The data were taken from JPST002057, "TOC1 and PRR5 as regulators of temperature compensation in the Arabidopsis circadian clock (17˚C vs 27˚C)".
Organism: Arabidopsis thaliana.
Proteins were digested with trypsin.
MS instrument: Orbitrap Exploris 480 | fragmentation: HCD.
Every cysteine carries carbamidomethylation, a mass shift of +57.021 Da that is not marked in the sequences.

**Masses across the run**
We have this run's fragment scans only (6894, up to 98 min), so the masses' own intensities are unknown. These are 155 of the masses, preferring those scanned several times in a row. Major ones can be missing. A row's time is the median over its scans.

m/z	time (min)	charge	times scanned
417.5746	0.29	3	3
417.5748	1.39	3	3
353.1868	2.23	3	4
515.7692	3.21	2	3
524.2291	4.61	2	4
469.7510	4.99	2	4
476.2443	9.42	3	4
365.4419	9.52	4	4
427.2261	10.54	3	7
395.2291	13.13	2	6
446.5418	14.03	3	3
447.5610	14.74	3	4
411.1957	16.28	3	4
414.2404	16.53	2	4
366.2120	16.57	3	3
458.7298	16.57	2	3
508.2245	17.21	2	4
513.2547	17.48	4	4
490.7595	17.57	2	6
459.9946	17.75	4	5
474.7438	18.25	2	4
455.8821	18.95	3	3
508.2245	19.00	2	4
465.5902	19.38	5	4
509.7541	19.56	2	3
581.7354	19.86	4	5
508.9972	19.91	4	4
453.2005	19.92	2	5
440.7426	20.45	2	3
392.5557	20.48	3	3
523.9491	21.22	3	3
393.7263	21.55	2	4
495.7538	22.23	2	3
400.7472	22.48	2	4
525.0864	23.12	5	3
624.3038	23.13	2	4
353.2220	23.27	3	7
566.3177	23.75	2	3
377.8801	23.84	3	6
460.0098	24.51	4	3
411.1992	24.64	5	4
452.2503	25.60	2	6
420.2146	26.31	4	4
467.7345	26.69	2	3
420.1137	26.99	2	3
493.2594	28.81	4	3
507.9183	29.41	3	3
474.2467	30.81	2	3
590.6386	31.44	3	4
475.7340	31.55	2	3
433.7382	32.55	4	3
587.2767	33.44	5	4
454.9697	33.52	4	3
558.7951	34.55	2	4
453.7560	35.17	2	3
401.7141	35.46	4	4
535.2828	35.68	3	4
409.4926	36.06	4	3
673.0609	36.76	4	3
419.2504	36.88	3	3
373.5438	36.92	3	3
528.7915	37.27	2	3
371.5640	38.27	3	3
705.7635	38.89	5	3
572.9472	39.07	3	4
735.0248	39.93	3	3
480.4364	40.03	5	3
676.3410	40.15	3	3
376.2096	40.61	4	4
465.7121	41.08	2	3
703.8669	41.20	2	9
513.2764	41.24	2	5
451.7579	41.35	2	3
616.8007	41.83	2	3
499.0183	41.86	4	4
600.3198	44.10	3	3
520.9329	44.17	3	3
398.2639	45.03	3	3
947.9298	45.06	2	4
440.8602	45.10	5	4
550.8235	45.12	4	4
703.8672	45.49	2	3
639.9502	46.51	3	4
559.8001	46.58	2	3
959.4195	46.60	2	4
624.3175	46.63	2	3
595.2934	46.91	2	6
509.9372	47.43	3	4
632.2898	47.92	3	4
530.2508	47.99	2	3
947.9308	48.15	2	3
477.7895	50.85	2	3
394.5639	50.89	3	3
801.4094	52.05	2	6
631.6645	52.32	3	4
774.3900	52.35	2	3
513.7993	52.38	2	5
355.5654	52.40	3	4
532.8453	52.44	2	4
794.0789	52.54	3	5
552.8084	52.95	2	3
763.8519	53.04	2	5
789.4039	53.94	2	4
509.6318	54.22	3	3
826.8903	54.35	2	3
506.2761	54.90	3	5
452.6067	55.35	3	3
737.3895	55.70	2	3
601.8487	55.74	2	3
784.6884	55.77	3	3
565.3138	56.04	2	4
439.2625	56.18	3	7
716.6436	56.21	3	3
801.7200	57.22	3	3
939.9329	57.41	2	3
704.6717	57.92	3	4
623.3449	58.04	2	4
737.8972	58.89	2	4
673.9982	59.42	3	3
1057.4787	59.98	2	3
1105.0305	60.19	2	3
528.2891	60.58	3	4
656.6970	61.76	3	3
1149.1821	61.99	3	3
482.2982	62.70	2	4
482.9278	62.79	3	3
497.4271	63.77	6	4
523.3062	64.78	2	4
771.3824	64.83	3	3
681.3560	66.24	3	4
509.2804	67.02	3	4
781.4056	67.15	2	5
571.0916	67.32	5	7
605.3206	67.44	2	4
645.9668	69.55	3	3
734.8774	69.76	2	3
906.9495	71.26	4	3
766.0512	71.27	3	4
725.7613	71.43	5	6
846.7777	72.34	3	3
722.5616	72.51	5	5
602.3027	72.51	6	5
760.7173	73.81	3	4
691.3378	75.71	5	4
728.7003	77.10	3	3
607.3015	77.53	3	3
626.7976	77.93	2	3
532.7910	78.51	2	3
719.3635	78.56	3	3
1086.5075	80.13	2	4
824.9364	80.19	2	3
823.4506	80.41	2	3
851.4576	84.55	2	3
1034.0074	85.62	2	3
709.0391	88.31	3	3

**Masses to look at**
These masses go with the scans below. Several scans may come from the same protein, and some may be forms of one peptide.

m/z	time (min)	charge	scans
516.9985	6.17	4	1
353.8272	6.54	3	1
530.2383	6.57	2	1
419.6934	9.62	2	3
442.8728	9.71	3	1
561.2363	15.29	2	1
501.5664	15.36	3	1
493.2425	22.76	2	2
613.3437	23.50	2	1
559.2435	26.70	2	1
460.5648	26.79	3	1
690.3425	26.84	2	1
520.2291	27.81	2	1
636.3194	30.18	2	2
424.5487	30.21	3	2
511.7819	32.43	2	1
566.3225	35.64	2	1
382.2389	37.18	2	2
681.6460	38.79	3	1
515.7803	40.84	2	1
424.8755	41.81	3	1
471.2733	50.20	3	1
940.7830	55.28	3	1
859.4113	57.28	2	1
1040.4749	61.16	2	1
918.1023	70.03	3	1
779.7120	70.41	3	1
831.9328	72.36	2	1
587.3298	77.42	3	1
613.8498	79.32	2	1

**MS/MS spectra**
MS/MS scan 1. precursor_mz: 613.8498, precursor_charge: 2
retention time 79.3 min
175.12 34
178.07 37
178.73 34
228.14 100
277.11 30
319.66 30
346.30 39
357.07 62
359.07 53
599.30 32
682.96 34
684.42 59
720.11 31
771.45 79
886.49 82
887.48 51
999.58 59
Ranked matches:
1. INLDSPLWLR (99%)
Peak labels:
- 175.12: y1
- 684.42: y5
- 771.45: y6
- 886.49: y7
- 999.58: y8
- 228.14: b2

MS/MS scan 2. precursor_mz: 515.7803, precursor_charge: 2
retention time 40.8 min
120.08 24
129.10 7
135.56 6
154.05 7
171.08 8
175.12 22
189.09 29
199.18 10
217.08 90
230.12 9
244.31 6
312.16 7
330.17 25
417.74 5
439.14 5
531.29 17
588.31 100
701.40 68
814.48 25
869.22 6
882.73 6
Ranked matches:
1. SEILGGAIDR (99%)
Peak labels:
- 175.12: y1
- 531.29: y5
- 588.31: y6
- 701.40: y7
- 814.48: y8
- 217.08: b2
- 330.17: b3
- 312.16: b3-H2O
- 189.09: a2

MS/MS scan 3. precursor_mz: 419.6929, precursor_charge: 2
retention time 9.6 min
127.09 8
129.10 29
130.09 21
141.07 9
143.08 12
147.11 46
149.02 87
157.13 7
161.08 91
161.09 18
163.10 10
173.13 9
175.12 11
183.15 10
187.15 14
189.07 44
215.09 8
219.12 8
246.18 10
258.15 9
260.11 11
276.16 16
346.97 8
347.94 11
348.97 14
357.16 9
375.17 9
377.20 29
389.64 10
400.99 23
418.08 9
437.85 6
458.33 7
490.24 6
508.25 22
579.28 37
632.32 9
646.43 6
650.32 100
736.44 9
Ranked matches:
1. GMAAMTEK (99%)
Peak labels:
- 147.11: y1
- 276.16: y2
- 377.20: y3
- 508.25: y4
- 579.28: y5
- 650.32: y6
- 189.07: b2
- 260.11: b3
- 129.10: y1-H2O
- 130.09: y1-NH3
- 258.15: y2-H2O
- 490.24: y4-H2O
- 161.08: a2
- 143.08: internal AA
- 375.17: internal AAMT

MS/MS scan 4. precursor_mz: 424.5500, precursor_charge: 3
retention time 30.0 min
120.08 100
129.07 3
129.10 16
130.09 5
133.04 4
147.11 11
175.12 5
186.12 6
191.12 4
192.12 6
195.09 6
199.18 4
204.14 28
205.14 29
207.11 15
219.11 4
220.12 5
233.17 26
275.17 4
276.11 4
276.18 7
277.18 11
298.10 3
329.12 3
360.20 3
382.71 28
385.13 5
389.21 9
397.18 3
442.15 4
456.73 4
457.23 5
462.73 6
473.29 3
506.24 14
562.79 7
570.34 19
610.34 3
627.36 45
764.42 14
Ranked matches:
1. FLSCHGPLANR (99%)
Peak labels:
- 175.12: y1
- 360.20: y3
- 473.29: y4
- 570.34: y5
- 627.36: y6
- 764.42: y7
- 382.71: y7++
- 462.73: y8++
- 506.24: y9++
- 562.79: y10++
- 610.34: y6-NH3
- 233.17: a2
- 195.09: internal HG
- 385.13: internal SCH
- 442.15: internal SCHG
- 120.08: immonium F
- 133.04: immonium C(cam)

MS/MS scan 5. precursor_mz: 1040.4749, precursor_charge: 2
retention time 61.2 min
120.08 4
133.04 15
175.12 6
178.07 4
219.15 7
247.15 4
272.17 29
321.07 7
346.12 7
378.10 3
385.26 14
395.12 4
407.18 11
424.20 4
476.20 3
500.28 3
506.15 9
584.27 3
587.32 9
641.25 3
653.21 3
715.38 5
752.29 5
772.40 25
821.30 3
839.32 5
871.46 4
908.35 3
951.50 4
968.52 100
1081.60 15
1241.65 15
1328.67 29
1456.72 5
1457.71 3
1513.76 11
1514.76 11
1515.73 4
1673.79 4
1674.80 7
Ranked matches:
1. VFCCGQSCLPVGQSDIPR (99%)
Peak labels:
- 175.12: y1
- 272.17: y2
- 385.26: y3
- 500.28: y4
- 587.32: y5
- 715.38: y6
- 772.40: y7
- 871.46: y8
- 968.52: y9
- 1081.60: y10
- 1241.65: y11
- 1328.67: y12
- 1456.72: y13
- 1513.76: y14
- 1673.79: y15
- 247.15: b2
- 407.18: b3
- 752.29: b6
- 839.32: b7
- 951.50: y9-NH3
- 821.30: b7-H2O
- 219.15: a2
- 321.07: internal CC
- 346.12: internal CGQ
- 506.15: internal CCGQ
- 584.27: internal PVGQSD
- 120.08: immonium F
- 133.04: immonium C(cam)
- 1514.76: y14 13C
- 1674.80: y15 13C

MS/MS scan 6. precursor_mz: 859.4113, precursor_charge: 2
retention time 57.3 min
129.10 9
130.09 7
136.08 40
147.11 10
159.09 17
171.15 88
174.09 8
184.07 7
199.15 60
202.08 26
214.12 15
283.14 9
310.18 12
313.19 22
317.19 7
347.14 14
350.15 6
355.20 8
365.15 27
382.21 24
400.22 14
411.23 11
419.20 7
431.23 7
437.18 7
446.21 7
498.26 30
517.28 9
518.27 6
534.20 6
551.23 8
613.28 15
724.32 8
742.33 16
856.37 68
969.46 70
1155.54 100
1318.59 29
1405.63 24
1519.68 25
Ranked matches:
1. VVNSYWLNEDSTYK (99%)
Peak labels:
- 147.11: y1
- 310.18: y2
- 411.23: y3
- 498.26: y4
- 613.28: y5
- 742.33: y6
- 856.37: y7
- 969.46: y8
- 1155.54: y9
- 1318.59: y10
- 1405.63: y11
- 1519.68: y12
- 199.15: b2
- 313.19: b3
- 400.22: b4
- 129.10: y1-H2O
- 130.09: y1-NH3
- 724.32: y6-H2O
- 382.21: b4-H2O
- 171.15: a2
- 174.09: internal NS-CO
- 184.07: internal NS-H2O
- 202.08: internal NS
- 214.12: internal VN
- 347.14: internal NSY-H2O
- 350.15: internal YW
- 365.15: internal NSY
- 437.18: internal SYW
- 551.23: internal NSYW
- 136.08: immonium Y
- 159.09: immonium W

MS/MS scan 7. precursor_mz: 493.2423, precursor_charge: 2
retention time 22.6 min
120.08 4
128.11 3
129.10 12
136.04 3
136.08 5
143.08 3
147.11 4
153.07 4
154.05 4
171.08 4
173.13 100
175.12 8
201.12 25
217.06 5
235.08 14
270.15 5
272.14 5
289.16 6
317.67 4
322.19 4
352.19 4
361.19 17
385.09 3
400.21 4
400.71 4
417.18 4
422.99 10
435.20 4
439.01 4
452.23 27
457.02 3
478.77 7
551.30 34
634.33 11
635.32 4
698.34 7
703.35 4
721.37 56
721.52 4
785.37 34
Ranked matches:
1. SLSM(ox)VYNR (99%)
Peak labels:
- 175.12: y1
- 289.16: y2
- 452.23: y3
- 551.30: y4
- 698.34: y5
- 785.37: y6
- 201.12: b2
- 272.14: y2-NH3
- 634.33: y5-CH4SO
- 721.37: y6-CH4SO
- 270.15: b3-H2O
- 417.18: b4-H2O
- 173.13: a2
- 217.06: internal SM(ox)-H2O
- 235.08: internal SM(ox)
- 136.08: immonium Y

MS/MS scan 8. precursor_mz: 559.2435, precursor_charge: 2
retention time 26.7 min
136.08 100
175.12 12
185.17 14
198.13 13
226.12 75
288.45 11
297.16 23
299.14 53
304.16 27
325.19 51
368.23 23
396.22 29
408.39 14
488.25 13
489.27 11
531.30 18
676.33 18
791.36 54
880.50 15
Ranked matches:
1. YYDSGIDER (99%)
Peak labels:
- 175.12: y1
- 304.16: y2
- 676.33: y6
- 791.36: y7
- 299.14: a2
- 136.08: immonium Y

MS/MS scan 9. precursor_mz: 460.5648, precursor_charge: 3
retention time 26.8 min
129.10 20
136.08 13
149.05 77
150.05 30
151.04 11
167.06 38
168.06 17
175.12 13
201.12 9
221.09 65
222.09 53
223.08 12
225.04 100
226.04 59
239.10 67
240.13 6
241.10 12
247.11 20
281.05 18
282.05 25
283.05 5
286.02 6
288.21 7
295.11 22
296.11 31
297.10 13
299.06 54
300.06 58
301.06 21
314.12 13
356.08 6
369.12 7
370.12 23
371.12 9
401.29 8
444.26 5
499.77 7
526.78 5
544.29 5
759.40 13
Ranked matches:
1. EYAEKDNELIR (90%)
Peak labels:
- 175.12: y1
- 288.21: y2
- 401.29: y3
- 759.40: y6
- 444.26: y7++
- 544.29: y9++
- 499.77: y8-H2O++
- 136.08: immonium Y

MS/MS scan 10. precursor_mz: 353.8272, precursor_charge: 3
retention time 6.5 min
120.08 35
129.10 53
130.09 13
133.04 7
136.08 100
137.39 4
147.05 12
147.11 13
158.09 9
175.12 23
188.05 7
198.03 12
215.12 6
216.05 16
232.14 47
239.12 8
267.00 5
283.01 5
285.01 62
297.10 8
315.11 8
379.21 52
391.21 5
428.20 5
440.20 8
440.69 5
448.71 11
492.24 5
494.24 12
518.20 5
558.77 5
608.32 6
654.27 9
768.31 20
Ranked matches:
1. YKNCDFGR (99%)
Peak labels:
- 175.12: y1
- 232.14: y2
- 379.21: y3
- 494.24: y4
- 654.27: y5
- 768.31: y6
- 448.71: y7++
- 158.09: y1-NH3
- 215.12: y2-NH3
- 440.20: y7-NH3++
- 518.20: internal KNCD
- 120.08: immonium F
- 133.04: immonium C(cam)
- 136.08: immonium Y

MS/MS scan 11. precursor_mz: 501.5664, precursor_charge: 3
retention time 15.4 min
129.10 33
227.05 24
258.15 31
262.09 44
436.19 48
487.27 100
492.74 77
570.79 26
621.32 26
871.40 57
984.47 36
Ranked matches:
1. TCTGVLCSHPQSR (90%)
Peak labels:
- 487.27: y4
- 871.40: y7
- 436.19: y7++
- 984.47: y8
- 492.74: y8++
- 570.79: y10++
- 621.32: y11++
- 262.09: b2
- 258.15: internal TGV

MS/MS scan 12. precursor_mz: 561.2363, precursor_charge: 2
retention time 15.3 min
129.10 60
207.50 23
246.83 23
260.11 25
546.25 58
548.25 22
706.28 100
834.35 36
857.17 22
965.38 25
Ranked matches:
1. GVMQCPNCR (90%)
Peak labels:
- 546.25: y4
- 706.28: y5
- 965.38: y7
- 129.10: a2
- 260.11: internal MQ

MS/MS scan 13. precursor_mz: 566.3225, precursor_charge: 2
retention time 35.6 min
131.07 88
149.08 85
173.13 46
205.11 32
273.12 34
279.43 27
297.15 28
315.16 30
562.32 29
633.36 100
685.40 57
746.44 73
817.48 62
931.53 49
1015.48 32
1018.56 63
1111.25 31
Ranked matches:
1. ISNALANTSLK (99%)
Peak labels:
- 562.32: y5
- 633.36: y6
- 746.44: y7
- 817.48: y8
- 931.53: y9
- 1018.56: y10
- 315.16: b3
- 297.15: b3-H2O
- 173.13: a2
- 273.12: internal SNA

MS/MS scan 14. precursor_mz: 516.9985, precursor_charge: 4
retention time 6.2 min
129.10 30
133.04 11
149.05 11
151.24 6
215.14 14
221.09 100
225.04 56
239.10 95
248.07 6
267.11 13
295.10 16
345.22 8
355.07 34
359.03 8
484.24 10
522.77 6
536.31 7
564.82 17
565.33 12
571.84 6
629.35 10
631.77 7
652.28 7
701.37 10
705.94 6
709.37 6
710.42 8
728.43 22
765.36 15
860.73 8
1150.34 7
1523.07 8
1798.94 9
Ranked matches:
1. LESCGTCEGSGAKPGTKPTK (90%)
Peak labels:
- 345.22: y3
- 728.43: y7
- 536.31: y11++
- 564.82: y12++
- 629.35: y13++
- 709.37: y14++
- 129.10: y1-H2O
- 710.42: y7-H2O
- 215.14: a2
- 133.04: immonium C(cam)

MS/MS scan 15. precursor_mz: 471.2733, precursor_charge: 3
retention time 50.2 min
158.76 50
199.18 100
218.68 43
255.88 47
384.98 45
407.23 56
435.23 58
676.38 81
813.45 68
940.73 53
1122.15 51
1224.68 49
Ranked matches:
1. LLATSLHQLPYR (90%)
Peak labels:
- 435.23: y3
- 676.38: y5
- 813.45: y6
- 407.23: y6++
- 199.18: a2

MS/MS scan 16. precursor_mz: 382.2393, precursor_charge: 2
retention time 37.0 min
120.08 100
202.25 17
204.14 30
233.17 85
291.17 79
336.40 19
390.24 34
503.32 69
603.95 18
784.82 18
Ranked matches:
1. FIIVSGK (99%)
Peak labels:
- 204.14: y2
- 291.17: y3
- 390.24: y4
- 503.32: y5
- 233.17: a2
- 120.08: immonium F

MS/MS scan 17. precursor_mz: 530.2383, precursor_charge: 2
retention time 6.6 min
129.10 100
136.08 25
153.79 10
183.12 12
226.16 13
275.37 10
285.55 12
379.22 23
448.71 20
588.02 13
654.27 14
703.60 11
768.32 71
Same neutral mass as scan 10, at another charge and at about the same time. The peaks in common include that scan's y3, y5, y6 and y7++.
Ranked matches:
1. YKNCDFGR (99%)
Peak labels:
- 379.22: y3
- 654.27: y5
- 768.32: y6
- 448.71: y7++
- 136.08: immonium Y

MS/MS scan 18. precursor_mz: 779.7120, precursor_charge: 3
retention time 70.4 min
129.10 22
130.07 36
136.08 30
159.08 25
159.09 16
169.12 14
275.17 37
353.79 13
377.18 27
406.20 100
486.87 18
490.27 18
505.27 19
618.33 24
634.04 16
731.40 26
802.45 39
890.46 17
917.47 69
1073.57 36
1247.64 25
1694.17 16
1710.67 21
Ranked matches:
1. SAATSSNGVDSLSSGVDALQISDR (90%)
Peak labels:
- 377.18: y3
- 490.27: y4
- 618.33: y5
- 731.40: y6
- 802.45: y7
- 917.47: y8
- 1073.57: y10
- 1247.64: y12
- 159.08: b2

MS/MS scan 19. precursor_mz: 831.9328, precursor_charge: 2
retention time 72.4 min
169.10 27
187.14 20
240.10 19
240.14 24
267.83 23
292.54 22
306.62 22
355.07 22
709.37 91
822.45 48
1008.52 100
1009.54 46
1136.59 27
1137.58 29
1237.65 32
Ranked matches:
1. IGSPATQWISVYNAR (90%)
Peak labels:
- 709.37: y6
- 822.45: y7
- 1136.59: y9
- 1237.65: y10
- 240.14: b3-H2O
- 169.10: internal PA

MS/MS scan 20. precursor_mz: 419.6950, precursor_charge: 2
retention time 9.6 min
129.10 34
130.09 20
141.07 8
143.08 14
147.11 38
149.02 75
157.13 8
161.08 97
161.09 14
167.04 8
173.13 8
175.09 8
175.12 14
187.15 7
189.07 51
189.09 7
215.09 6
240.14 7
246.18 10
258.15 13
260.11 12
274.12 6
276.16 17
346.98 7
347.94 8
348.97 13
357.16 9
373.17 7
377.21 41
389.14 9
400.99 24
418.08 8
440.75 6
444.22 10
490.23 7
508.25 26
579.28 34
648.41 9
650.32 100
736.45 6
Same precursor as scan 3 and at about the same time. Recurring here: that scan's b2, b3, y1, y2, y3, y4, y5 and y6.
Ranked matches:
1. GMAAMTEK (99%)
Peak labels:
- 147.11: y1
- 276.16: y2
- 377.21: y3
- 508.25: y4
- 579.28: y5
- 650.32: y6
- 189.07: b2
- 260.11: b3
- 129.10: y1-H2O
- 130.09: y1-NH3
- 258.15: y2-H2O
- 490.23: y4-H2O
- 161.08: a2
- 143.08: internal AA
- 274.12: internal MAA

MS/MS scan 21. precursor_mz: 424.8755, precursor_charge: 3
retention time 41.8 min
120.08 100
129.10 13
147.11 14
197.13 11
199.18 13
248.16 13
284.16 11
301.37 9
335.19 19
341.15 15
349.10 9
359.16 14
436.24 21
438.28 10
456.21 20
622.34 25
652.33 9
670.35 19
Ranked matches:
1. DKDPFSFTSTK (99%)
Peak labels:
- 147.11: y1
- 248.16: y2
- 335.19: y3
- 436.24: y4
- 670.35: y6
- 359.16: b3
- 456.21: b4
- 129.10: y1-H2O
- 652.33: y6-H2O
- 341.15: b3-H2O
- 120.08: immonium F

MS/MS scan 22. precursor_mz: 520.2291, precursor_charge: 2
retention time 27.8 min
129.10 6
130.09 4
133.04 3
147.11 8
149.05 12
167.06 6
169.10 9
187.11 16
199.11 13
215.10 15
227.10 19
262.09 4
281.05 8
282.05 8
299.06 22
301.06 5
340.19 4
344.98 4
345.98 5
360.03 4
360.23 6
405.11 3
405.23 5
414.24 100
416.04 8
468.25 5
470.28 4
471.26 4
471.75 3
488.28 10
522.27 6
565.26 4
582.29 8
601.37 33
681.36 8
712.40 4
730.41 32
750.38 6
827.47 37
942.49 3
Ranked matches:
1. CEDISYPR (90%)
Peak labels:
- 522.27: y4
- 750.38: y6
- 405.11: b3
- 133.04: a1
- 262.09: a2

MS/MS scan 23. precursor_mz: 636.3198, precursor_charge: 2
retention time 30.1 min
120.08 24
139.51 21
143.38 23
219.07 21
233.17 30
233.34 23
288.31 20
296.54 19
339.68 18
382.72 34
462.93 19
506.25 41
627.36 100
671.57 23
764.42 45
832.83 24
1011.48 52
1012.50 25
The same neutral mass as scan 4, in a different charge state and at about the same time. Shared peaks include that scan's y6, y7, y7++ and y9++.
Ranked matches:
1. FLSCHGPLANR (90%)
Peak labels:
- 627.36: y6
- 764.42: y7
- 382.72: y7++
- 1011.48: y9
- 506.25: y9++
- 233.17: a2
- 120.08: immonium F

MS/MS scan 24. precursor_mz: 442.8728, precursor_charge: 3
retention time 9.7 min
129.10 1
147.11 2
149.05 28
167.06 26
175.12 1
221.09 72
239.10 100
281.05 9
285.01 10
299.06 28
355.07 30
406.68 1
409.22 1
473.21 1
Ranked matches:
1. SDRNVDSGSSFR (90%)
Peak labels:
- 175.12: y1
- 409.22: y3
- 473.21: b4

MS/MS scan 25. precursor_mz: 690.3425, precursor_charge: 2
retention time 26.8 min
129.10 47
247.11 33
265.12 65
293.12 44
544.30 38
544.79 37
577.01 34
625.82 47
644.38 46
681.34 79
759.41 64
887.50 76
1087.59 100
Ranked matches:
1. EYAEKDNELIR (99%)
Peak labels:
- 644.38: y5
- 759.41: y6
- 887.50: y7
- 1087.59: y9
- 544.30: y9++
- 625.82: y10++
- 293.12: b2
- 265.12: a2
- 681.34: prec-H2O++

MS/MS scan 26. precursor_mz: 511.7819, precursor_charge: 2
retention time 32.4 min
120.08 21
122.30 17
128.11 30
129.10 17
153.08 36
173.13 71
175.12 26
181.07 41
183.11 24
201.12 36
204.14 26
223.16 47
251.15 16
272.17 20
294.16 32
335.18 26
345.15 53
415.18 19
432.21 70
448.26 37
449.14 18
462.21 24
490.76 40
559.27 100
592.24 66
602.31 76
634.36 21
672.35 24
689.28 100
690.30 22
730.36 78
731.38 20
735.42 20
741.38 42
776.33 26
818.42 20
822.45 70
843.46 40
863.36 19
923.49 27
Ranked matches:
1. VTSTSVLMGK (99%)
Peak labels:
- 204.14: y2
- 335.18: y3
- 448.26: y4
- 634.36: y6
- 735.42: y7
- 822.45: y8
- 923.49: y9
- 201.12: b2
- 129.10: y1-H2O
- 183.11: b2-H2O
- 173.13: a2

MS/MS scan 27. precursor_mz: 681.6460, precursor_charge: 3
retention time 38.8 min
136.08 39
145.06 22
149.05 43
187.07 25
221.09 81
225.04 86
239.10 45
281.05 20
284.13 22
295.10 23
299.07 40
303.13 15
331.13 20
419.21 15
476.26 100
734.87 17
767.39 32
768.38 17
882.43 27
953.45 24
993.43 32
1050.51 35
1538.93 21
Ranked matches:
1. SGGEYGDKAGAPADYQPGFR (90%)
Peak labels:
- 476.26: y4
- 767.39: y6
- 882.43: y7
- 953.45: y8
- 1050.51: y9
- 145.06: b2
- 331.13: b4
- 993.43: b11
- 303.13: a4
- 284.13: internal PAD
- 136.08: immonium Y

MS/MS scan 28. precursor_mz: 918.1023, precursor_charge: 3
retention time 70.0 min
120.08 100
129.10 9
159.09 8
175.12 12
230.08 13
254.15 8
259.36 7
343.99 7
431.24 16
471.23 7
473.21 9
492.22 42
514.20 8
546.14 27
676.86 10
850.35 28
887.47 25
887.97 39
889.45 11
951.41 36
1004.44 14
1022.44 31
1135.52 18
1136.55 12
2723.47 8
Ranked matches:
1. SKDVTTLDWNGEGTLLATGSCDGQAR (90%)
Peak labels:
- 175.12: y1
- 431.24: y4
- 850.35: y8
- 951.41: y9
- 1022.44: y10
- 1135.52: y11
- 1004.44: y19++
- 159.09: immonium W

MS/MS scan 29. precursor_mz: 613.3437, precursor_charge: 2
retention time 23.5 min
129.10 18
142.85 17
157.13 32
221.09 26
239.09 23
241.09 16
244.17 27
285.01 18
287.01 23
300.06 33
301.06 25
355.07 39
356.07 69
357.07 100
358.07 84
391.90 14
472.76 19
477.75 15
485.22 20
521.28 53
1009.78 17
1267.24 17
Ranked matches: unidentified

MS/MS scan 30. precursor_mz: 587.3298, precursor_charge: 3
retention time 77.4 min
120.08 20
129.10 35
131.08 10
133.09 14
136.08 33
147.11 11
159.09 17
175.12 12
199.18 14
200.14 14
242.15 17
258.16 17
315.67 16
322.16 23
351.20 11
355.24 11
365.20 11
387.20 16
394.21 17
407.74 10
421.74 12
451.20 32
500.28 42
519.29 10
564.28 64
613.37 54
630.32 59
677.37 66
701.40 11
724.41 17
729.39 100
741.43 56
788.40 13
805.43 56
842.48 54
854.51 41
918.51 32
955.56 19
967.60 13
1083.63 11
Ranked matches:
1. AKGSTGQVLLQLLEM(ox)R (99%)
Peak labels:
- 175.12: y1
- 322.16: y2
- 451.20: y3
- 564.28: y4
- 677.37: y5
- 805.43: y6
- 918.51: y7
- 200.14: b2
- 630.32: b7
- 315.67: b7++
- 729.39: b8
- 365.20: b8++
- 842.48: b9
- 421.74: b9++
- 955.56: b10
- 1083.63: b11
- 258.16: y2-CH4SO
- 387.20: y3-CH4SO
- 500.28: y4-CH4SO
- 613.37: y5-CH4SO
- 741.43: y6-CH4SO
- 788.40: y6-NH3
- 394.21: y6-H2O++
- 854.51: y7-CH4SO
- 967.60: y8-CH4SO
- 120.08: b3-H2O++
- 701.40: a8
- 242.15: internal LQ
- 355.24: internal LLQ

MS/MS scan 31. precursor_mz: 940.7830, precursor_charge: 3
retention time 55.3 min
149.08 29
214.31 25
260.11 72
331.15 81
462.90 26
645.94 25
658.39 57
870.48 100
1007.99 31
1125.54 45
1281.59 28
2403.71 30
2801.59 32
Ranked matches:
1. MQALQAYYQQSSAQSHQPDSPIVSR (60%)
Peak labels:
- 658.39: y6
- 870.48: y8
- 1007.99: y18++
- 260.11: b2
- 331.15: b3

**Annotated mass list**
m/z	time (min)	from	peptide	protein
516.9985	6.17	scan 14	LESCGTCEGSGAKPGTKPTK	DJA6
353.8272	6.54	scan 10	YKNCDFGR	CKB3
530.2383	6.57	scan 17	YKNCDFGR	CKB3
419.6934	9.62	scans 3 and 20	GMAAMTEK	CKB3
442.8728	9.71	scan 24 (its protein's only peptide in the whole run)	SDRNVDSGSSFR	RH26 (rests on one peptide)
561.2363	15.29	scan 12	GVMQCPNCR	hypothetical protein (A0A384L465)
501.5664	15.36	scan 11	TCTGVLCSHPQSR	ABCF1
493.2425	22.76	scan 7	SLSM(ox)VYNR	ATPC1
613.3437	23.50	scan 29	unassigned	-
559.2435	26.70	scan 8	YYDSGIDER	T18B22.90
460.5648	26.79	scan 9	EYAEKDNELIR	RPL7C
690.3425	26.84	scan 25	EYAEKDNELIR	RPL7C
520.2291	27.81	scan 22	CEDISYPR	CKB3
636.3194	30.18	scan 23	FLSCHGPLANR	RPL10A (or a close relative)
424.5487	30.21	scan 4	FLSCHGPLANR	RPL10A (or a close relative)
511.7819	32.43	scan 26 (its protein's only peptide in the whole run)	VTSTSVLMGK	CKB2 (rests on one peptide)
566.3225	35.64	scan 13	ISNALANTSLK	RPT3
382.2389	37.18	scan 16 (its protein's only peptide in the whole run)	FIIVSGK	CCHC-type domain-containing protein (A0A5S9XNB9) (rests on one peptide)
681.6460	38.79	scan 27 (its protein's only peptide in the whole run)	SGGEYGDKAGAPADYQPGFR	RPS10B (rests on one peptide)
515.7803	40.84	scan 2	SEILGGAIDR	CKB3 (or a close relative)
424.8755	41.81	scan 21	DKDPFSFTSTK	CKB3
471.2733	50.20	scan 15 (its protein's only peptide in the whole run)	LLATSLHQLPYR	hypothetical protein (A0A654EAV6) (rests on one peptide)
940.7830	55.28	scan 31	MQALQAYYQQSSAQSHQPDSPIVSR (uncertain)	hypothetical protein (A0A384L465), if the peptide is right
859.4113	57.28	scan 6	VVNSYWLNEDSTYK	RPL15A (or a close relative)
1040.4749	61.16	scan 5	VFCCGQSCLPVGQSDIPR	CKB3 (or a close relative)
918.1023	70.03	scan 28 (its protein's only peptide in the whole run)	SKDVTTLDWNGEGTLLATGSCDGQAR	HOS15 (rests on one peptide)
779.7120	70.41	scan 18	SAATSSNGVDSLSSGVDALQISDR	ABCF1
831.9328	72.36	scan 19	IGSPATQWISVYNAR	non-specific serine/threonine protein kinase (A0A7G2EM74)
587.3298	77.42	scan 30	AKGSTGQVLLQLLEM(ox)R	rps4
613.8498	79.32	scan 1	INLDSPLWLR	rpoC1

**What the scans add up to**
- Scans 2, 3, 5, 10, 17, 20, 21 and 22: 6 peptides of Casein kinase II subunit beta-3 (CKB3, O81275). These scans cover residues 16-25, 53-63, 174-189, 193-210 and 221-228 of its 276 residues. 2 of the peptides could also come from a close relative.
- Scans 11 and 18: 2 peptides of ABC transporter F family member 1 (ABCF1, Q9FJH6). These scans cover residues 31-67 of its 595 residues.